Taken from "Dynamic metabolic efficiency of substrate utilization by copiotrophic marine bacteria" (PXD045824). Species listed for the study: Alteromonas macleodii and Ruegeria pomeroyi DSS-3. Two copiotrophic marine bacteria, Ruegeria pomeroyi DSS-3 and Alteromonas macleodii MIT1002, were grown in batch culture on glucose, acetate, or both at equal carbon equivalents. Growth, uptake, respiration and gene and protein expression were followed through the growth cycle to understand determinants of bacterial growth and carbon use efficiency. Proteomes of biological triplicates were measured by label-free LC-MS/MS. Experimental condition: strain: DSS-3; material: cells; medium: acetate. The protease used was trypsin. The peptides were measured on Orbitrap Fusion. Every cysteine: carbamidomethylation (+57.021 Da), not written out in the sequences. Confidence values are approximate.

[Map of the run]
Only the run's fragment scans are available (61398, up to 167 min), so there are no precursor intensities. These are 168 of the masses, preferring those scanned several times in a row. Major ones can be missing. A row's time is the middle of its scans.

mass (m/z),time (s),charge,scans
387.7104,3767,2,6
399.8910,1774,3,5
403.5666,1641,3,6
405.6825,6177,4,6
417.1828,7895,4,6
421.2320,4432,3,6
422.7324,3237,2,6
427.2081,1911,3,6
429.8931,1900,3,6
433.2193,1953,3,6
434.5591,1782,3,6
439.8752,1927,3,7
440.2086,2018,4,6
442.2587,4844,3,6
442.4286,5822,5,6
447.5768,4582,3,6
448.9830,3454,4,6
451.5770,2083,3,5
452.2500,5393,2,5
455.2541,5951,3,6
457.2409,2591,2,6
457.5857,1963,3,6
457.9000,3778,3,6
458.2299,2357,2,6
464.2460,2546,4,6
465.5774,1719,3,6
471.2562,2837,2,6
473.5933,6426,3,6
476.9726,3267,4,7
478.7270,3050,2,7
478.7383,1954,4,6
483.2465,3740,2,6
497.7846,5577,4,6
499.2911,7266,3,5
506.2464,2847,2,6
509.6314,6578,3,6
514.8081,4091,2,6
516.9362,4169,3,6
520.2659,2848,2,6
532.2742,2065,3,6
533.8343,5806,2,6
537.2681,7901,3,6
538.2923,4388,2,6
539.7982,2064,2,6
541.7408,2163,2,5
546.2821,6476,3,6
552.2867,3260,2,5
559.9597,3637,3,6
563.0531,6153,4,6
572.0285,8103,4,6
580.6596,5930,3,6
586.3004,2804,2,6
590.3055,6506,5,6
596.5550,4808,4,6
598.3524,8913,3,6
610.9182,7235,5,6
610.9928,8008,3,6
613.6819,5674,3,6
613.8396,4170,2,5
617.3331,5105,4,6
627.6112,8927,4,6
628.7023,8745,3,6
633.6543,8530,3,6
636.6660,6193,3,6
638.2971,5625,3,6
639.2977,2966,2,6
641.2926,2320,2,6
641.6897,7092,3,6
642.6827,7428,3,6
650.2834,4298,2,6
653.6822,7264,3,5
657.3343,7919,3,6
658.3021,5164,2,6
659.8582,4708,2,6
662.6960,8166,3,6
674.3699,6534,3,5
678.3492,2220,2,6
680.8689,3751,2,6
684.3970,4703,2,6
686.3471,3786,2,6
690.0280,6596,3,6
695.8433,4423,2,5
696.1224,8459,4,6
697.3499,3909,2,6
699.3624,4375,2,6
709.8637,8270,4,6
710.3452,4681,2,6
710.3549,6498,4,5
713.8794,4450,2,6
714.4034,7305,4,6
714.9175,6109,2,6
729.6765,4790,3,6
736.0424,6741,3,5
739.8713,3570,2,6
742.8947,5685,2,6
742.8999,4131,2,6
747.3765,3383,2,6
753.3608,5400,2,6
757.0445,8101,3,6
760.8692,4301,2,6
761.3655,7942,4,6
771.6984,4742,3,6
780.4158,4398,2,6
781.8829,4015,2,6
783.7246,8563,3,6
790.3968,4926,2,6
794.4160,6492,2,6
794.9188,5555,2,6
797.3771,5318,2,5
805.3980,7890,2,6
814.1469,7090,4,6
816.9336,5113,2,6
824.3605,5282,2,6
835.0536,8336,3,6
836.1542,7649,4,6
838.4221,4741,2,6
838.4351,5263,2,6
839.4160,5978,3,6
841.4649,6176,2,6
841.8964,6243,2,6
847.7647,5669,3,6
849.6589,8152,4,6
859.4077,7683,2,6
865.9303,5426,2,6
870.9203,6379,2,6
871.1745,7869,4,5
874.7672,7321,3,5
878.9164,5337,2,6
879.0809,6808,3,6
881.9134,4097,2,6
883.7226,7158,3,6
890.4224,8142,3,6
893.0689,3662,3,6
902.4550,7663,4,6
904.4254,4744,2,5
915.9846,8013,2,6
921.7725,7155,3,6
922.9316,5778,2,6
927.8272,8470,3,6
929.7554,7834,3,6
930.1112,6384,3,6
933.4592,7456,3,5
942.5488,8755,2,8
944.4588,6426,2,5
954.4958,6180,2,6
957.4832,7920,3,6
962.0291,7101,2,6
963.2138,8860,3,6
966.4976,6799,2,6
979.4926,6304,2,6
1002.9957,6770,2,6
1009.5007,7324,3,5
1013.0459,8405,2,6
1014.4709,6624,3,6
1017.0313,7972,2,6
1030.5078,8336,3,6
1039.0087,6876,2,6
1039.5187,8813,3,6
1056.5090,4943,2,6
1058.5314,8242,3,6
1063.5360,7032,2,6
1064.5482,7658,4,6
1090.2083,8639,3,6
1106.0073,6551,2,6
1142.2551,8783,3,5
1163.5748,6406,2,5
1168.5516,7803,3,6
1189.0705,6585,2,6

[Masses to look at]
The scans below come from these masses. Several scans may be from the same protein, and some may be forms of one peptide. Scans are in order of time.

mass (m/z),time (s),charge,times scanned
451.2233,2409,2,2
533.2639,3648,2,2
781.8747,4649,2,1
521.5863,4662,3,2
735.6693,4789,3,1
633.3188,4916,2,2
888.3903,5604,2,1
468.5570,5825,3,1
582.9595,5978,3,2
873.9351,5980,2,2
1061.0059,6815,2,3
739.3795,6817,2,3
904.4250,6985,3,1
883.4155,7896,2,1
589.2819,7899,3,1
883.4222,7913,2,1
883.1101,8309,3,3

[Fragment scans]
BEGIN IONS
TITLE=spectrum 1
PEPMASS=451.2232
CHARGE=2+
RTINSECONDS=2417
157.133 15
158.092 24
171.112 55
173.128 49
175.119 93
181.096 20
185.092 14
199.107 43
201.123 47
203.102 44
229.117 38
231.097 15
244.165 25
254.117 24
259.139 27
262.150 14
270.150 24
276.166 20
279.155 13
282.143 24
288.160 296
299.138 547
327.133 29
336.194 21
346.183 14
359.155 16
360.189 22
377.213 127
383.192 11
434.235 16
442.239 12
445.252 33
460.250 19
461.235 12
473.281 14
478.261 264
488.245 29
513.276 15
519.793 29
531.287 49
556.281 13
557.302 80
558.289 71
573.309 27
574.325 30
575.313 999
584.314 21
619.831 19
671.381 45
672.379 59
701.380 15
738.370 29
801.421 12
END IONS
Assignment: YYPTTTR
Probability correct: 99%
Labelled peaks: y1 at 175.119 | y2 at 276.166 | y3 at 377.213 | y4 at 478.261 | y5 at 575.313 | y5^2 at 288.160 | y6 at 738.370 | b2 at 327.133 | y1-17 at 158.092 | y2-17 at 259.139 | y3-17 at 360.189 | y4-18 at 460.250 | y4-17 at 461.235 | y5-18 at 557.302 | y5-17 at 558.289 | y5-18^2 at 279.155 | a2 at 299.138 | PT-28 internal at 171.112 | PT-18 internal at 181.096 | TT-18 internal at 185.092 | PT internal at 199.107 | TT internal at 203.102

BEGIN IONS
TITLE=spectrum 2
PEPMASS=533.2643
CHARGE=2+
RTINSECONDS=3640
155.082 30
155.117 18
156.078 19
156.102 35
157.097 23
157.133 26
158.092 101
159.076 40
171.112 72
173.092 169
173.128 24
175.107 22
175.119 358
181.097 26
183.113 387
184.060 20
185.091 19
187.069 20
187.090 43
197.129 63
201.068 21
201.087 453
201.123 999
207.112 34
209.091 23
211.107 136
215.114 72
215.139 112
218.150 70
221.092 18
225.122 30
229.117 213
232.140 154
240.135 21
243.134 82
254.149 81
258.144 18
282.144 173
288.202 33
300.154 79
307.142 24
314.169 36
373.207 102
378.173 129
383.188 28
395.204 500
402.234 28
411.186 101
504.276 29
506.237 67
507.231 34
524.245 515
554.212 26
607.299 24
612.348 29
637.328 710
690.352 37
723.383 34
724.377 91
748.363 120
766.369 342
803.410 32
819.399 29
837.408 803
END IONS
Assignment: EVAELEYGR
Probability correct: 99%
Labelled peaks: y1 at 175.119 | y2 at 232.140 | y3 at 395.204 | y4 at 524.245 | y5 at 637.328 | y6 at 766.369 | y7 at 837.408 | b2 at 229.117 | b3 at 300.154 | y1-17 at 158.092 | y2-17 at 215.114 | y3-17 at 378.173 | y4-18 at 506.237 | y6-18 at 748.363 | y7-18 at 819.399 | b2-18 at 211.107 | b3-18 at 282.144 | b4-18 at 411.186 | a2 at 201.123 | VA internal at 171.112 | AE-28 internal at 173.092 | AE internal at 201.087 | EL-28 internal at 215.139 | YG internal at 221.092 | EL-18 internal at 225.122 | EL internal at 243.134 | AEL internal at 314.169

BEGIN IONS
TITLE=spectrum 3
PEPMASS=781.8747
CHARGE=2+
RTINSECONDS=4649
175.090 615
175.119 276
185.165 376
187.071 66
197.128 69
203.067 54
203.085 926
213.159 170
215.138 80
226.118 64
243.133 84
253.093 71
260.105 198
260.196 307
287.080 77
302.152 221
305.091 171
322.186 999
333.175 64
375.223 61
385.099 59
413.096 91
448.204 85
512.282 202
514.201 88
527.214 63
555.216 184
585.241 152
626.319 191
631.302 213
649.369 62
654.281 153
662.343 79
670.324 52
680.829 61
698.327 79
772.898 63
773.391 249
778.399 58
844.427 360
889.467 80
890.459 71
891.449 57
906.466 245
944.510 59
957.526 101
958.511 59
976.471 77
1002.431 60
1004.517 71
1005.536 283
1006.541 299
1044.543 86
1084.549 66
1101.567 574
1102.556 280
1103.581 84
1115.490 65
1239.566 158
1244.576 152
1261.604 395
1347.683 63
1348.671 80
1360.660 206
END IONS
Assignment: AMVCGSLAFNHDIK
Probability correct: 99%
Labelled peaks: y2 at 260.196 | y3 at 375.223 | y4 at 512.282 | y5 at 626.319 | y6 at 773.391 | y7 at 844.427 | y9 at 1044.543 | y10 at 1101.567 | y11 at 1261.604 | y11^2 at 631.302 | y12 at 1360.660 | y12^2 at 680.829 | b2 at 203.085 | b3 at 302.152 | y10-17 at 1084.549 | y11-17 at 1244.576 | a2 at 175.090 | HD internal at 253.093 | VC internal at 260.105 | CGS-18 internal at 287.080 | CGS internal at 305.091 | FNHD internal at 514.201
Probably co-isolated: GESSGHVQELVDFR, charge 2, m/z 780.37; its peaks: y1 at 175.119 | b2 at 187.071 | y2 at 322.186 | b6 at 555.216 | y5 at 649.369 | b7 at 654.281 | y7 at 906.466 | y8 at 1005.536

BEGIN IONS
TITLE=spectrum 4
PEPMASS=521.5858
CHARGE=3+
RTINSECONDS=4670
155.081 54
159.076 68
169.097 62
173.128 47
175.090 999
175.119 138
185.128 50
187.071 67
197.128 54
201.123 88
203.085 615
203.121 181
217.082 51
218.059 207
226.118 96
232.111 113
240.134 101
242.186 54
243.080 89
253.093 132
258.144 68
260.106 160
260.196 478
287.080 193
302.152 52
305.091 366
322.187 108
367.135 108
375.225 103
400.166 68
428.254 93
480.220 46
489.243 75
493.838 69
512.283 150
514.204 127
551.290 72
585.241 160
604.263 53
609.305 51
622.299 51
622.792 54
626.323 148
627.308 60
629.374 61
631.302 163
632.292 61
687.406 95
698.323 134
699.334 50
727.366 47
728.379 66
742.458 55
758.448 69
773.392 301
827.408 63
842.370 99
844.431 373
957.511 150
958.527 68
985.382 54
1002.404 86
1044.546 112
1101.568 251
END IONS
The same neutral mass as scan 3, in a different charge state and at about the same time. Shared peaks include that scan's y3, y4, y5, y6, y7, y9, y10 and y11^2.
Assignment: AMVCGSLAFNHDIK
Probability correct: 99%
Labelled peaks: y2 at 260.196 | y3 at 375.225 | y4 at 512.283 | y5 at 626.323 | y6 at 773.392 | y7 at 844.431 | y8 at 957.511 | y9 at 1044.546 | y10 at 1101.568 | y10^2 at 551.290 | y11^2 at 631.302 | b2 at 203.085 | b3 at 302.152 | y2-18 at 242.186 | y5-17 at 609.305 | y7-17 at 827.408 | y11-18^2 at 622.299 | y11-17^2 at 622.792 | a2 at 175.090 | SL-28 internal at 173.128 | LA internal at 185.128 | SL internal at 201.123 | CG internal at 218.059 | VC-28 internal at 232.111 | GSL-18 internal at 240.134 | HD internal at 253.093 | GSL internal at 258.144 | VC internal at 260.106 | CGS-18 internal at 287.080 | CGS internal at 305.091 | NHD internal at 367.135 | NHDI internal at 480.220 | FNHD internal at 514.204

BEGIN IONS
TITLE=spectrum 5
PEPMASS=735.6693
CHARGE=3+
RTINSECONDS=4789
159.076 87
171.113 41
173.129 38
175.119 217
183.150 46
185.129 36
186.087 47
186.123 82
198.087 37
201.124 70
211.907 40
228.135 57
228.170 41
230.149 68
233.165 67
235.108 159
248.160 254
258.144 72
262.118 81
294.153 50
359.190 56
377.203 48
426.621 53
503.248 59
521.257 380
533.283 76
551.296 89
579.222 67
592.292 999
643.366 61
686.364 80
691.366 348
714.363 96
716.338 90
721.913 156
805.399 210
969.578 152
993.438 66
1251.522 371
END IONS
Assignment: TGVGVHYYDGSDFNVAGSETK at M+2
Probability correct: 99%
Labelled peaks: y2 at 248.160 | y3 at 377.203 | y5 at 521.257 | y6 at 592.292 | y7 at 691.366 | y8 at 805.399 | b2 at 159.076 | b3 at 258.144 | b6 at 551.296 | b7 at 714.363 | b12 at 1251.522 | y3-18 at 359.190 | y5-18 at 503.248 | b6-18 at 533.283 | a3 at 230.149 | a7 at 686.364 | VA internal at 171.113 | VAG internal at 228.135 | FN internal at 262.118 | GVH internal at 294.153 | HYYD internal at 579.222

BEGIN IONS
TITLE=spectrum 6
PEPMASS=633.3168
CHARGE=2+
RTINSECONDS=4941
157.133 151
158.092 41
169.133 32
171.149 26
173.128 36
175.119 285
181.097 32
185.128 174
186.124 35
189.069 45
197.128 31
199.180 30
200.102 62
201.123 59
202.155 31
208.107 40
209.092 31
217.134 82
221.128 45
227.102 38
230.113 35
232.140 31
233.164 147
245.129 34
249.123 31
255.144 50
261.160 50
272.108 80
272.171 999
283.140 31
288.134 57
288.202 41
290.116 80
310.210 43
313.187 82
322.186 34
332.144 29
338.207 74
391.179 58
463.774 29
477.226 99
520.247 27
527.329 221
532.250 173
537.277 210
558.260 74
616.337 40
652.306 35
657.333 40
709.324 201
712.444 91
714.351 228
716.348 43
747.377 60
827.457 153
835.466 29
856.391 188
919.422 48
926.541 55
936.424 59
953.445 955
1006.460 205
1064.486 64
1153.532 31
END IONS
Assignment: LAQPFGDNTFR
Probability correct: 99%
Labelled peaks: y1 at 175.119 | y2 at 322.186 | y4 at 537.277 | y5 at 652.306 | y6 at 709.324 | y7 at 856.391 | y8 at 953.445 | y8^2 at 477.226 | b2 at 185.128 | b3 at 313.187 | y1-17 at 158.092 | y4-17 at 520.247 | y8-17 at 936.424 | y9-17 at 1064.486 | y9-18^2 at 532.250 | a2 at 157.133 | AQ internal at 200.102 | PF-28 internal at 217.134 | TF-28 internal at 221.128 | PF internal at 245.129 | TF internal at 249.123
Probably co-isolated: LFSGDMAQEIR, charge 2, m/z 633.81; its peaks: b2 at 261.160 | y2 at 288.202 | y5 at 616.337 | y6 at 747.377 | y8 at 919.422 | y9 at 1006.460 | y10 at 1153.532

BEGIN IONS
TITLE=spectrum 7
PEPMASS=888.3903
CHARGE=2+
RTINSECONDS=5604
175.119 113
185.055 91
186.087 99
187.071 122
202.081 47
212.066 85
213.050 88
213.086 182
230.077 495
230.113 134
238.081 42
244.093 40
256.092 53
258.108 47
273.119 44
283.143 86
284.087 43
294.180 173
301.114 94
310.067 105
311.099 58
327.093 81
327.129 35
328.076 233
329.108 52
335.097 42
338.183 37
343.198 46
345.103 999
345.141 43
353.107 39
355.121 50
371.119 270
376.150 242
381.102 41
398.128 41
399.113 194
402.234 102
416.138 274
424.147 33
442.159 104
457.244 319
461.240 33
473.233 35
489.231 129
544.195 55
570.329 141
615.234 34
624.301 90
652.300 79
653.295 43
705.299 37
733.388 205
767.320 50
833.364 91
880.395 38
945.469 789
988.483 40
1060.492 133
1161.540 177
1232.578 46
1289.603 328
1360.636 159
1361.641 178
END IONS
Assignment: DNDAAGATDPDYLYFK
Probability correct: 99%
Labelled peaks: y2 at 294.180 | y3 at 457.244 | y4 at 570.329 | y5 at 733.388 | y7 at 945.469 | y8 at 1060.492 | y9 at 1161.540 | y10 at 1232.578 | y11 at 1289.603 | y12 at 1360.636 | b2 at 230.077 | b3 at 345.103 | b4 at 416.138 | b6 at 544.195 | b7 at 615.234 | b2-18 at 212.066 | b2-17 at 213.050 | b3-18 at 327.093 | b3-17 at 328.076 | b4-18 at 398.128 | b4-17 at 399.113 | a2 at 202.081 | DA internal at 187.071 | DP internal at 213.086 | GAT internal at 230.113 | DAA internal at 258.108 | NDA internal at 301.114 | GATD internal at 345.141 | PDY internal at 376.150 | PDYL internal at 489.231 | y12 M+1 at 1361.641

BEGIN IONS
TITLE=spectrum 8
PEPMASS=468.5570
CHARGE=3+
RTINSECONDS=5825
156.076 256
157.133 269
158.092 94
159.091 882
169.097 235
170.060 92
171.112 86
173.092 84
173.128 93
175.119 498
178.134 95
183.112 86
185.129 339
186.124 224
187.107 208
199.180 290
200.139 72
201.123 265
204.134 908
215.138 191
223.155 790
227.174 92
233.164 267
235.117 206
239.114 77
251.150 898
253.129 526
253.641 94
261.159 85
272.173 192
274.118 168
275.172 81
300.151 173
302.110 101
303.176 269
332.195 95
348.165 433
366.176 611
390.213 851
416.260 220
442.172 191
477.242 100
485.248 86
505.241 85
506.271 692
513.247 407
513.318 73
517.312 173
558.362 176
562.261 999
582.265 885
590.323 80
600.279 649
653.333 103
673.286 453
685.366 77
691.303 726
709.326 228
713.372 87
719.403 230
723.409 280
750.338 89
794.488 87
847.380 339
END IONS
Assignment: HIDFSLEGDWGK
Probability correct: 99%
Labelled peaks: y2 at 204.134 | y3 at 390.213 | y4 at 505.241 | y5 at 562.261 | y6 at 691.303 | b2 at 251.150 | b3 at 366.176 | b4 at 513.247 | b5 at 600.279 | y2-18 at 186.124 | y2-17 at 187.107 | b3-18 at 348.165 | b5-18 at 582.265 | a2 at 223.155 | a4 at 485.248 | SL-28 internal at 173.128 | SL-18 internal at 183.112 | SL internal at 201.123 | imm W at 159.091

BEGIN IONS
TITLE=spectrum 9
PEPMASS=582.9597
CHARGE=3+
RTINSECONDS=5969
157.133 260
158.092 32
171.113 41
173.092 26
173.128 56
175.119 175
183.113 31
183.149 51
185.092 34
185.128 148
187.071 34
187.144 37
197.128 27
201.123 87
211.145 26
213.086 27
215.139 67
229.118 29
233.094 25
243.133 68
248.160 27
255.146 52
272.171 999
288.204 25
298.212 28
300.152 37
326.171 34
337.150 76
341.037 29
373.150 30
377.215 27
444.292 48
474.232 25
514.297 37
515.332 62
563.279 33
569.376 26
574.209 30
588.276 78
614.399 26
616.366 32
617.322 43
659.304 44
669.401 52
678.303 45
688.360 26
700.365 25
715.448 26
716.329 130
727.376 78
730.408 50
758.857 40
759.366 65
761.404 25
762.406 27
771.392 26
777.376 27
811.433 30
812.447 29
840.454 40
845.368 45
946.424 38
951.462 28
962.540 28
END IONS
Assignment: AILEGFGLTEGANSDPR
Probability correct: 99%
Labelled peaks: y1 at 175.119 | y2 at 272.171 | y4 at 474.232 | y5 at 588.276 | y6 at 659.304 | y7 at 716.329 | y8 at 845.368 | y9 at 946.424 | b2 at 185.128 | b3 at 298.212 | b7 at 688.360 | y1-17 at 158.092 | y2-17 at 255.146 | a2 at 157.133 | GL internal at 171.113 | DP-28 internal at 185.092 | EG internal at 187.071 | LT-28 internal at 187.144 | LT-18 internal at 197.128 | DP internal at 213.086 | LT internal at 215.139 | LE internal at 243.133 | LEG internal at 300.152
Probably co-isolated: AGADVIYAPLVDADTTR, charge 3, m/z 583.30; its peaks: y3 at 377.215 | y5 at 563.279 | y6 at 678.303 | y7 at 777.376

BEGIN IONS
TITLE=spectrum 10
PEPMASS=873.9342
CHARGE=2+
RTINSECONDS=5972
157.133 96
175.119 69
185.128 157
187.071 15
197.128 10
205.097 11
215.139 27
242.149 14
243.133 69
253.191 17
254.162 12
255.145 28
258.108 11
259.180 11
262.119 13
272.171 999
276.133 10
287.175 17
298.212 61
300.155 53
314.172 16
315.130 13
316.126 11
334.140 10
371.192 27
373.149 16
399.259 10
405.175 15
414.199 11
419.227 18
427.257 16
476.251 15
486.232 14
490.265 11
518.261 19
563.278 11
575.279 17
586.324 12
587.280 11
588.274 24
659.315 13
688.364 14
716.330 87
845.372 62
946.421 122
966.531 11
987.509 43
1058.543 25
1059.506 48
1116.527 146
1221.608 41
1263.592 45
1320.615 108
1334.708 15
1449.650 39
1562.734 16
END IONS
The same neutral mass as scan 9, in a different charge state and at about the same time. Shared peaks include that scan's b7, y1, y2, y5, y6, y7, y8 and y9.
Assignment: AILEGFGLTEGANSDPR
Probability correct: 99%
Labelled peaks: y1 at 175.119 | y2 at 272.171 | y5 at 588.274 | y6 at 659.315 | y7 at 716.330 | y8 at 845.372 | y9 at 946.421 | y10 at 1059.506 | y11 at 1116.527 | y12 at 1263.592 | y13 at 1320.615 | y14 at 1449.650 | y15 at 1562.734 | b2 at 185.128 | b3 at 298.212 | b4 at 427.257 | b7 at 688.364 | y2-18 at 254.162 | y2-17 at 255.145 | a2 at 157.133 | a4 at 399.259 | EG internal at 187.071 | LT-18 internal at 197.128 | GF internal at 205.097 | LT internal at 215.139 | LE internal at 243.133 | EGA internal at 258.108 | GFG internal at 262.119 | LEG internal at 300.155 | EGF internal at 334.140 | FGLT internal at 419.227
Probably co-isolated: AGADVIYAPLVDADTTR, charge 2, m/z 874.45; its peaks: b4 at 315.130 | b5 at 414.199 | y5 at 563.278 | y9 at 987.509 | y10 at 1058.543 | y11 at 1221.608

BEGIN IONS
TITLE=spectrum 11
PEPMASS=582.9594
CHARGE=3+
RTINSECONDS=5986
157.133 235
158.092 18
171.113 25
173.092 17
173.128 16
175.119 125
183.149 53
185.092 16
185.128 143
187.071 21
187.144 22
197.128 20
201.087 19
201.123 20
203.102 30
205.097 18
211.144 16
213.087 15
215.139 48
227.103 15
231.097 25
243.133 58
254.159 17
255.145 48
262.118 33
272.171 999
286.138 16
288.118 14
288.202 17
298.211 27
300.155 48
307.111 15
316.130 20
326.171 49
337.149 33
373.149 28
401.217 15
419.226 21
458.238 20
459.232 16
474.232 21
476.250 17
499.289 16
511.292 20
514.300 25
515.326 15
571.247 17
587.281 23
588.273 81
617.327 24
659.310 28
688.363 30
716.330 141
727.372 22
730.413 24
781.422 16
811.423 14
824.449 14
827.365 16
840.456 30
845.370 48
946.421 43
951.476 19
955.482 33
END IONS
Same precursor as scan 9 and at about the same time. Shared peaks include that scan's y1, y2, y4, y5, y6, y7, y8 and y9.
Assignment: AILEGFGLTEGANSDPR
Probability correct: 99%
Labelled peaks: y1 at 175.119 | y2 at 272.171 | y4 at 474.232 | y5 at 588.273 | y6 at 659.310 | y7 at 716.330 | y8 at 845.370 | y9 at 946.421 | b2 at 185.128 | b3 at 298.211 | b7 at 688.363 | y1-17 at 158.092 | y2-18 at 254.159 | y2-17 at 255.145 | y5-17 at 571.247 | y8-18 at 827.365 | a2 at 157.133 | GL internal at 171.113 | DP-28 internal at 185.092 | EG internal at 187.071 | LT-28 internal at 187.144 | LT-18 internal at 197.128 | TE-28 internal at 203.102 | GF internal at 205.097 | DP internal at 213.087 | LT internal at 215.139 | TE internal at 231.097 | LE internal at 243.133 | GFG internal at 262.118 | TEG internal at 288.118 | LEG internal at 300.155 | FGLT internal at 419.226

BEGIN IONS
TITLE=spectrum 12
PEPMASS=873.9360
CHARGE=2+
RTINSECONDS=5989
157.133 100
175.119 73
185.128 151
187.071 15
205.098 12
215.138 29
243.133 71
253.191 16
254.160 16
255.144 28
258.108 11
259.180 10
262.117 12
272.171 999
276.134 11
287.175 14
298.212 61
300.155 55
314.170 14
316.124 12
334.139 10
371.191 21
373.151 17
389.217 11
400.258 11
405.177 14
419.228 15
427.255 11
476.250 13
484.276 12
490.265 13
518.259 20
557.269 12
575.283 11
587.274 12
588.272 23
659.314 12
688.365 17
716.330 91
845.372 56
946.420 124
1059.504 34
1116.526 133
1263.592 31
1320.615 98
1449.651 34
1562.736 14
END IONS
Same neutral mass as scan 9, at another charge and at about the same time. The peaks in common include scan 9's b7, y1, y2, y5, y6, y7, y8 and y9.
Assignment: AILEGFGLTEGANSDPR
Probability correct: 99%
Labelled peaks: y1 at 175.119 | y2 at 272.171 | y5 at 588.272 | y6 at 659.314 | y7 at 716.330 | y8 at 845.372 | y9 at 946.420 | y10 at 1059.504 | y11 at 1116.526 | y12 at 1263.592 | y13 at 1320.615 | y14 at 1449.651 | y15 at 1562.736 | b2 at 185.128 | b3 at 298.212 | b4 at 427.255 | b5 at 484.276 | b7 at 688.365 | y2-18 at 254.160 | y2-17 at 255.144 | a2 at 157.133 | EG internal at 187.071 | GF internal at 205.098 | LT internal at 215.138 | LE internal at 243.133 | EGA internal at 258.108 | GFG internal at 262.117 | LEG internal at 300.155 | EGF internal at 334.139 | FGLT internal at 419.228

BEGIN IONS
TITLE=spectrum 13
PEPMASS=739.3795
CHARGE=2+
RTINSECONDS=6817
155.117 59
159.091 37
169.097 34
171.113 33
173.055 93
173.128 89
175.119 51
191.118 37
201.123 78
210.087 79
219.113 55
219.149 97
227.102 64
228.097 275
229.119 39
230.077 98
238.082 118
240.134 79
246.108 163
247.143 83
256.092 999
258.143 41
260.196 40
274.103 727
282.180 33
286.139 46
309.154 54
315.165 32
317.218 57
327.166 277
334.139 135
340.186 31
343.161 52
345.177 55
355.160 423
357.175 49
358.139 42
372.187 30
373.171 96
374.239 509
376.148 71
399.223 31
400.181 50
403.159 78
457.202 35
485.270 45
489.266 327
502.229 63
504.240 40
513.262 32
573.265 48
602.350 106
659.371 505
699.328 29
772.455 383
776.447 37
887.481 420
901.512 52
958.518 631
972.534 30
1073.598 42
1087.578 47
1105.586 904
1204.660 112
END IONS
Assignment: DGTVFADLGIDGGIK
Probability correct: 99%
Labelled peaks: y2 at 260.196 | y3 at 317.218 | y4 at 374.239 | y5 at 489.266 | y6 at 602.350 | y7 at 659.371 | y8 at 772.455 | y9 at 887.481 | y10 at 958.518 | y11 at 1105.586 | y12 at 1204.660 | b2 at 173.055 | b3 at 274.103 | b4 at 373.171 | y11-18 at 1087.578 | b3-18 at 256.092 | b4-18 at 355.160 | b5-18 at 502.229 | b6-18 at 573.265 | a3 at 246.108 | a4 at 345.177 | LG internal at 171.113 | TV-28 internal at 173.128 | FA-28 internal at 191.118 | TV internal at 201.123 | FA internal at 219.113 | VF-28 internal at 219.149 | DL internal at 229.119 | DGG internal at 230.077 | GTV-18 internal at 240.134 | VF internal at 247.143 | GTV internal at 258.143 | DLG internal at 286.139 | FAD internal at 334.139 | GIDG internal at 343.161 | ADLG internal at 357.175 | DLGI internal at 399.223

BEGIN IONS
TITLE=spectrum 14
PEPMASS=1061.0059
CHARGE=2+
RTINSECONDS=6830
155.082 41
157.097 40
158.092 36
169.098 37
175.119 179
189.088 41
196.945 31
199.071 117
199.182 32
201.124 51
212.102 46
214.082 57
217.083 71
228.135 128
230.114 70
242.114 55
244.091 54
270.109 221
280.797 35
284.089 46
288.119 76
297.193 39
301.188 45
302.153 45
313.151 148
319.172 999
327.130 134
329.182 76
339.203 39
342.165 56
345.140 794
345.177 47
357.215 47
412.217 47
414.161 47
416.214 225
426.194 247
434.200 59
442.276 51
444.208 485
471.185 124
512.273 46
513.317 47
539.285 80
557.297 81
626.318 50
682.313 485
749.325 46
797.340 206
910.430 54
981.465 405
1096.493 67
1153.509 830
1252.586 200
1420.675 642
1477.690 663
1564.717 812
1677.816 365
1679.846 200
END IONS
Assignment: DTAGVLSGPAVGDALDTFDGSR
Probability correct: 99%
Labelled peaks: y1 at 175.119 | y3 at 319.172 | y4 at 434.200 | y6 at 682.313 | y7 at 797.340 | y8 at 910.430 | y9 at 981.465 | y10 at 1096.493 | y11 at 1153.509 | y12 at 1252.586 | y14 at 1420.675 | y15 at 1477.690 | y16 at 1564.717 | y17 at 1677.816 | b2 at 217.083 | b3 at 288.119 | b4 at 345.140 | b5 at 444.208 | b6 at 557.297 | y1-17 at 158.092 | b2-18 at 199.071 | b3-18 at 270.109 | b4-18 at 327.130 | b5-18 at 426.194 | b6-18 at 539.285 | b7-18 at 626.318 | a2 at 189.088 | a5 at 416.214 | GP internal at 155.082 | GV internal at 157.097 | PA internal at 169.098 | LS internal at 201.124 | TAG-18 internal at 212.102 | AGV internal at 228.135 | TAG internal at 230.114 | SGP internal at 242.114 | GDA internal at 244.091 | SGPA internal at 313.151 | TAGV internal at 329.182 | GVLS internal at 357.215

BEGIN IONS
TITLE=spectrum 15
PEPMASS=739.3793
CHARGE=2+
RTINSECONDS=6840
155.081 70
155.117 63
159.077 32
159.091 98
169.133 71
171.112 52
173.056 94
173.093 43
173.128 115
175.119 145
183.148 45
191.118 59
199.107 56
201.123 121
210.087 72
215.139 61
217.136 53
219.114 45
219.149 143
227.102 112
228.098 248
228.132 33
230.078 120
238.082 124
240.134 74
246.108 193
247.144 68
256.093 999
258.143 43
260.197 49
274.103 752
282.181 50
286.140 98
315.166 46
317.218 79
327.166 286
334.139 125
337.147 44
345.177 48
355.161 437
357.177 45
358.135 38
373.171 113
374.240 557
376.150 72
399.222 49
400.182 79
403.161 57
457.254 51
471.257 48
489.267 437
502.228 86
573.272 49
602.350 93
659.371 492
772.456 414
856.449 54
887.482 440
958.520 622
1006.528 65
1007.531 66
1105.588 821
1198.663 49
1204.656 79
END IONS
Same precursor as scan 13 and at about the same time. The peaks in common include scan 13's y5, y6, y7, y8, y9, y10, y11 and y12.
Assignment: DGTVFADLGIDGGIK
Probability correct: 99%
Labelled peaks: y2 at 260.197 | y3 at 317.218 | y4 at 374.240 | y5 at 489.267 | y6 at 602.350 | y7 at 659.371 | y8 at 772.456 | y9 at 887.482 | y10 at 958.520 | y11 at 1105.588 | y12 at 1204.656 | b2 at 173.056 | b3 at 274.103 | b4 at 373.171 | y5-18 at 471.257 | b3-18 at 256.093 | b4-18 at 355.161 | b5-18 at 502.228 | b6-18 at 573.272 | a3 at 246.108 | a4 at 345.177 | GT internal at 159.077 | LG internal at 171.112 | TV-28 internal at 173.128 | FA-28 internal at 191.118 | TV internal at 201.123 | FA internal at 219.114 | VF-28 internal at 219.149 | GGI internal at 228.132 | DGG internal at 230.078 | GTV-18 internal at 240.134 | VF internal at 247.144 | GTV internal at 258.143 | DLG internal at 286.140 | FAD internal at 334.139 | ADLG internal at 357.177 | DLGI internal at 399.222

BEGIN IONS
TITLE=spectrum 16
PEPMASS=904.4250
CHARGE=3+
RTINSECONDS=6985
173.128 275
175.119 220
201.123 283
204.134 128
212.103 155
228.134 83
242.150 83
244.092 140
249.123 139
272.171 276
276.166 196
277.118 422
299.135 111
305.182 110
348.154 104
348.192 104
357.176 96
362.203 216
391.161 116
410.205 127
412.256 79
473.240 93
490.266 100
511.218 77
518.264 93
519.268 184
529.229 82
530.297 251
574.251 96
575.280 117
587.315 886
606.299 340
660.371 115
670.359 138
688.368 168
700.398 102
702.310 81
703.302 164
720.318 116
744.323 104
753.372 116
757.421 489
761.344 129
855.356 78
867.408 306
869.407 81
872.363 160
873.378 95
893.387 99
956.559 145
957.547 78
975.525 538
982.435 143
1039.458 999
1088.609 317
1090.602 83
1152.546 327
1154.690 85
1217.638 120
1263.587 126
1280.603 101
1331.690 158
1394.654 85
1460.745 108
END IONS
Assignment: FEAGLGLPNSTETNQLGDNFSGWTR
Probability correct: 99%
Labelled peaks: y1 at 175.119 | y2 at 276.166 | y4 at 519.268 | y5 at 606.299 | y6 at 753.372 | y7 at 867.408 | y8 at 982.435 | y9 at 1039.458 | y10 at 1152.546 | y11 at 1280.603 | y12 at 1394.654 | b2 at 277.118 | b3 at 348.154 | b5 at 518.264 | b6 at 575.280 | b7 at 688.368 | y11-17 at 1263.587 | b7-18 at 670.359 | a2 at 249.123 | a5 at 490.266 | a7 at 660.371 | GLG internal at 228.134 | AGL internal at 242.150 | PNS internal at 299.135 | PNSTE internal at 529.229
Probably co-isolated: SLFENELAFGIGPAGTGK, charge 2, m/z 904.46; its peaks: b2 at 201.123 | y2 at 204.134 | y3 at 305.182 | b3 at 348.192 | y4 at 362.203 | y6 at 530.297 | y7 at 587.315 | y8 at 700.398 | b6 at 720.318 | y9 at 757.421 | y11 at 975.525 | y12 at 1088.609 | y14 at 1331.690 | y15 at 1460.745

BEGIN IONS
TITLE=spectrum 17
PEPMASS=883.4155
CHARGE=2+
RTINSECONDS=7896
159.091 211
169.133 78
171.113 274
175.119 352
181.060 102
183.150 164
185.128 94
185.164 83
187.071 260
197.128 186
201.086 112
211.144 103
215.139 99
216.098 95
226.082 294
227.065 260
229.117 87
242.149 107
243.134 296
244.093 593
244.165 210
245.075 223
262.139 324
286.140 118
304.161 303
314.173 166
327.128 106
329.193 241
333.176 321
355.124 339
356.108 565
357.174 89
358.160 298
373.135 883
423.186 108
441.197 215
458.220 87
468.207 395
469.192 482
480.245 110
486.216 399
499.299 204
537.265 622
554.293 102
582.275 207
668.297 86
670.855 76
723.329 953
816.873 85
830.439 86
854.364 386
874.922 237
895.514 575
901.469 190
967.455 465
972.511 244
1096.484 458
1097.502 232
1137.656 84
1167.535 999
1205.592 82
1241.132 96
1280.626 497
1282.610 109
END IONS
Assignment: QDELLAELMGEGFADK
Probability correct: 99%
Labelled peaks: y2 at 262.139 | y3 at 333.176 | y4 at 480.245 | y5 at 537.265 | y7 at 723.329 | y8 at 854.364 | y9 at 967.455 | y10 at 1096.484 | y11 at 1167.535 | y12 at 1280.626 | b2 at 244.093 | b3 at 373.135 | b4 at 486.216 | b2-18 at 226.082 | b2-17 at 227.065 | b3-18 at 355.124 | b3-17 at 356.108 | b4-18 at 468.207 | b4-17 at 469.192 | b5-17 at 582.275 | a2 at 216.098 | a4 at 458.220 | LA internal at 185.128 | GE internal at 187.071 | AE internal at 201.086 | EL-28 internal at 215.139 | EL internal at 243.134 | DE internal at 245.075 | LAE internal at 314.173 | DEL internal at 358.160

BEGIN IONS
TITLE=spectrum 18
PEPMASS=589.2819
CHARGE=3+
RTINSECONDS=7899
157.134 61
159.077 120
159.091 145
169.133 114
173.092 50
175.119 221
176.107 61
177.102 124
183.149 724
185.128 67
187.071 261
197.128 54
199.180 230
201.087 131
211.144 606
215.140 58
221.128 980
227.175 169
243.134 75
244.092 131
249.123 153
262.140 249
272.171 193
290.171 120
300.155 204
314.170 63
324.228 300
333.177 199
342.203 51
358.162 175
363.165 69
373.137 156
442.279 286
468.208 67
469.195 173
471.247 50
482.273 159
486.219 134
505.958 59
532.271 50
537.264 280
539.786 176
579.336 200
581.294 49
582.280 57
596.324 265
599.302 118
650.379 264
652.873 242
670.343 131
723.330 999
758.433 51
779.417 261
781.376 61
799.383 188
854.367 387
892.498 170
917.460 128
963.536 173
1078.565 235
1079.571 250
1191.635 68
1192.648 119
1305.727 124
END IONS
The same neutral mass as scan 17, at another charge and at about the same time. The peaks in common include that scan's b2, b3, b4, y2, y3, y5, y7 and y8.
Assignment: QDELLAELMGEGFADK
Probability correct: 99%
Labelled peaks: y2 at 262.140 | y3 at 333.177 | y5 at 537.264 | y7 at 723.330 | y8 at 854.367 | b2 at 244.092 | b3 at 373.137 | b4 at 486.219 | b5 at 599.302 | b6 at 670.343 | b7 at 799.383 | b4-18 at 468.208 | b4-17 at 469.195 | b5-18 at 581.294 | b5-17 at 582.280 | b7-18 at 781.376 | LAE internal at 314.170 | DEL internal at 358.162 | DELL internal at 471.247
Probably co-isolated: TFPLLLDALEAHGLPR, charge 3, m/z 588.33; its peaks: y1 at 175.119 | b2 at 249.123 | y2 at 272.171 | y4 at 442.279 | y5 at 579.336 | y7 at 779.417 | y8 at 892.498 | y9 at 963.536 | y10 at 1078.565

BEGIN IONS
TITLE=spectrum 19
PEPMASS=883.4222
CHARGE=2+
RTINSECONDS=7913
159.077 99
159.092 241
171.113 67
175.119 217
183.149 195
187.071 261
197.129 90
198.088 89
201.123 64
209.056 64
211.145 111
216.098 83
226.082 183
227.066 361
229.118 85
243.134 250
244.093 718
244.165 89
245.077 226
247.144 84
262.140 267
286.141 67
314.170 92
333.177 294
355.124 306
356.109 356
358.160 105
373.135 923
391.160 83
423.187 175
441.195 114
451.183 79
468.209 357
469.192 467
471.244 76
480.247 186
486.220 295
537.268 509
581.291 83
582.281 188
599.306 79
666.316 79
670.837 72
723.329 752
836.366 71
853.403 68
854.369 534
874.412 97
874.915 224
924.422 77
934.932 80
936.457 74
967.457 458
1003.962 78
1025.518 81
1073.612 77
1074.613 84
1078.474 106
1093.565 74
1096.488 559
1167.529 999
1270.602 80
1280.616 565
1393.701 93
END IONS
The same neutral mass as scan 18, at another charge and at about the same time. Recurring here: that scan's b3, b4, b5, y2, y3, y5, y7 and y8.
Assignment: QDELLAELMGEGFADK
Probability correct: 99%
Labelled peaks: y2 at 262.140 | y3 at 333.177 | y4 at 480.247 | y5 at 537.268 | y6 at 666.316 | y7 at 723.329 | y8 at 854.369 | y9 at 967.457 | y10 at 1096.488 | y11 at 1167.529 | y12 at 1280.616 | y13 at 1393.701 | b2 at 244.093 | b3 at 373.135 | b4 at 486.220 | b5 at 599.306 | y8-18 at 836.366 | y10-18 at 1078.474 | b2-18 at 226.082 | b2-17 at 227.066 | b3-18 at 355.124 | b3-17 at 356.109 | b4-18 at 468.209 | b4-17 at 469.192 | b5-18 at 581.291 | b5-17 at 582.281 | a2 at 216.098 | prec-18^2 at 874.412 | prec-17^2 at 874.915 | GE-28 internal at 159.077 | GE internal at 187.071 | EL internal at 243.134 | DE internal at 245.077 | LAE internal at 314.170 | DEL internal at 358.160 | GEGF internal at 391.160 | DELL internal at 471.244

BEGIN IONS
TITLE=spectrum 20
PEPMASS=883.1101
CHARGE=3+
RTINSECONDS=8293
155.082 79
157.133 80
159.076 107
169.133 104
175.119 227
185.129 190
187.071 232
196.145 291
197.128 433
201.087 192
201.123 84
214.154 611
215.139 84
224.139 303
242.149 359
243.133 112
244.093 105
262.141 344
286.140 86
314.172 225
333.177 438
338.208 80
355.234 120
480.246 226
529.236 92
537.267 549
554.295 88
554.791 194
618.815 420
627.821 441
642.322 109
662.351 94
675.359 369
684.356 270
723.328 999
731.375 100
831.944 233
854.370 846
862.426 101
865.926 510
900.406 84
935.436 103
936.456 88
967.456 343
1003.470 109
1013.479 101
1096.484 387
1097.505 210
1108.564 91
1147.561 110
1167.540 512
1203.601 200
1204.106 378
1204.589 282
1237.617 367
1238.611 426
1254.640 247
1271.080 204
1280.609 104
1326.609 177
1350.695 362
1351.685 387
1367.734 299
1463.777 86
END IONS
Relative to scan 19, this peptide measures about 881.48 Da heavier. The peaks in common include scan 19's y4, y5, y7, y8, y9, y10, y11 and y12. Shifted by that mass: scan 19's b3 to 1254.640 (b10 here).
Assignment: QLIEEIRQDELLAELMGEGFADK
Probability correct: 99%
Labelled peaks: y2 at 262.141 | y3 at 333.177 | y4 at 480.246 | y5 at 537.267 | y7 at 723.328 | y8 at 854.370 | y9 at 967.456 | y10 at 1096.484 | y11 at 1167.540 | y12 at 1280.609 | y21^2 at 1203.601 | b2 at 242.149 | b3 at 355.234 | b10 at 1254.640 | b10^2 at 627.821 | b11 at 1367.734 | b11^2 at 684.356 | b2-18 at 224.139 | b3-17 at 338.208 | b9-17 at 1108.564 | b9-18^2 at 554.295 | b9-17^2 at 554.791 | b10-17 at 1237.617 | b10-18^2 at 618.815 | b11-17 at 1350.695 | b11-18^2 at 675.359 | b12-17 at 1463.777 | b14-18^2 at 831.944 | a2 at 214.154 | LA-28 internal at 157.133 | GE-28 internal at 159.076 | LA internal at 185.129 | GE internal at 187.071 | AE internal at 201.087 | IE-28 internal at 215.139 | IE internal at 243.133 | QD internal at 244.093 | LAE internal at 314.172 | RQDE internal at 529.236 | y21^2 M+1 at 1204.106 | b10-17 M+1 at 1238.611

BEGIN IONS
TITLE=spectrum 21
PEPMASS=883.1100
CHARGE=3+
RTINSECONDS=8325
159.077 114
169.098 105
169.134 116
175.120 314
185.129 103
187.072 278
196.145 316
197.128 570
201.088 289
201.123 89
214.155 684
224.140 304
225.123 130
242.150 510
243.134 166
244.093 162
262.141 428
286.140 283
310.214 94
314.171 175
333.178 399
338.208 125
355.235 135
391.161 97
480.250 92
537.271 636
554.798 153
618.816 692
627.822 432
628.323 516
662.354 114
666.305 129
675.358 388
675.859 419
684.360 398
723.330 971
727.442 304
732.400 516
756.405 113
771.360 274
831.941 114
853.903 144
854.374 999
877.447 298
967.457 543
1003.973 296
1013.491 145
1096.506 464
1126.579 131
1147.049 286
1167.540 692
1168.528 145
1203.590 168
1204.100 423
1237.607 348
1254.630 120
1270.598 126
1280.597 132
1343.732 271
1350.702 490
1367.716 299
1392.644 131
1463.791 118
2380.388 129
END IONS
The same precursor as scan 20. Shared peaks include that scan's y5, y7, y8, y9, y10, y11, y12 and y21^2.
Assignment: QLIEEIRQDELLAELMGEGFADK
Probability correct: 99%
Labelled peaks: y2 at 262.141 | y3 at 333.178 | y4 at 480.250 | y5 at 537.271 | y6 at 666.305 | y7 at 723.330 | y8 at 854.374 | y9 at 967.457 | y10 at 1096.506 | y11 at 1167.540 | y12 at 1280.597 | y20^2 at 1147.049 | y21^2 at 1203.590 | b2 at 242.150 | b3 at 355.235 | b10 at 1254.630 | b10^2 at 627.822 | b11 at 1367.716 | b11^2 at 684.360 | b2-18 at 224.140 | b2-17 at 225.123 | b3-17 at 338.208 | b10-17 at 1237.607 | b10-18^2 at 618.816 | b11-17 at 1350.702 | b11-18^2 at 675.358 | b11-17^2 at 675.859 | b12-17 at 1463.791 | b12-17^2 at 732.400 | b14-18^2 at 831.941 | a2 at 214.155 | prec-17^3 at 877.447 | GE-28 internal at 159.077 | LA internal at 185.129 | GE internal at 187.072 | AE internal at 201.088 | IE internal at 243.134 | QD internal at 244.093 | LAE internal at 314.171 | GEGF internal at 391.161 | b10^2 M+1 at 628.323 | y21^2 M+1 at 1204.100

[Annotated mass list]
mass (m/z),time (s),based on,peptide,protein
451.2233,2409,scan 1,YYPTTTR,ferredoxin--NADP(+) reductase (Q5LQ59)
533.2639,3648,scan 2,EVAELEYGR,ferredoxin--NADP(+) reductase (Q5LQ59)
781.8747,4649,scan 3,AMVCGSLAFNHDIK,ferredoxin--NADP(+) reductase (Q5LQ59)
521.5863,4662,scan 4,AMVCGSLAFNHDIK,ferredoxin--NADP(+) reductase (Q5LQ59)
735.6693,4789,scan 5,TGVGVHYYDGSDFNVAGSETK at M+2,Porin domain-containing protein (Q5LR42)
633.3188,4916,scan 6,LAQPFGDNTFR,Porin domain-containing protein (Q5LR42)
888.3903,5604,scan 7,DNDAAGATDPDYLYFK,Porin domain-containing protein (Q5LR42)
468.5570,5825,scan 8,HIDFSLEGDWGK,Porin domain-containing protein (Q5LR42)
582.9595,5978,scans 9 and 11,AILEGFGLTEGANSDPR,ferredoxin--NADP(+) reductase (Q5LQ59)
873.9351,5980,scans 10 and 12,AILEGFGLTEGANSDPR,ferredoxin--NADP(+) reductase (Q5LQ59)
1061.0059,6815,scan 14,DTAGVLSGPAVGDALDTFDGSR,Porin domain-containing protein (Q5LR42)
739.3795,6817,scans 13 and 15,DGTVFADLGIDGGIK,ferredoxin--NADP(+) reductase (Q5LQ59)
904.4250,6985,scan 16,FEAGLGLPNSTETNQLGDNFSGWTR,Porin domain-containing protein (Q5LR42)
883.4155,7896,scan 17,QDELLAELMGEGFADK,ferredoxin--NADP(+) reductase (Q5LQ59)
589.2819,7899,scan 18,QDELLAELMGEGFADK,ferredoxin--NADP(+) reductase (Q5LQ59)
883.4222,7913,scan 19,QDELLAELMGEGFADK,ferredoxin--NADP(+) reductase (Q5LQ59)
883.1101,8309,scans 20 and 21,QLIEEIRQDELLAELMGEGFADK,ferredoxin--NADP(+) reductase (Q5LQ59)

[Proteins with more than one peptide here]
- Scans 1, 2, 3, 4, 9, 10, 11, 12, 13, 15, 17, 18, 19, 20 and 21: 7 peptides of ferredoxin--NADP(+) reductase (SPO2637, Q5LQ59). These scans cover residues 162-193, 196-202, 217-231 and 237-267 of its 277 residues.
- Scans 5, 6, 7, 8, 14 and 16: 6 peptides of Porin domain-containing protein (SPO2289, Q5LR42). These scans cover residues 120-130, 133-157, 162-173, 213-234, 325-340 and 353-373 of its 420 residues.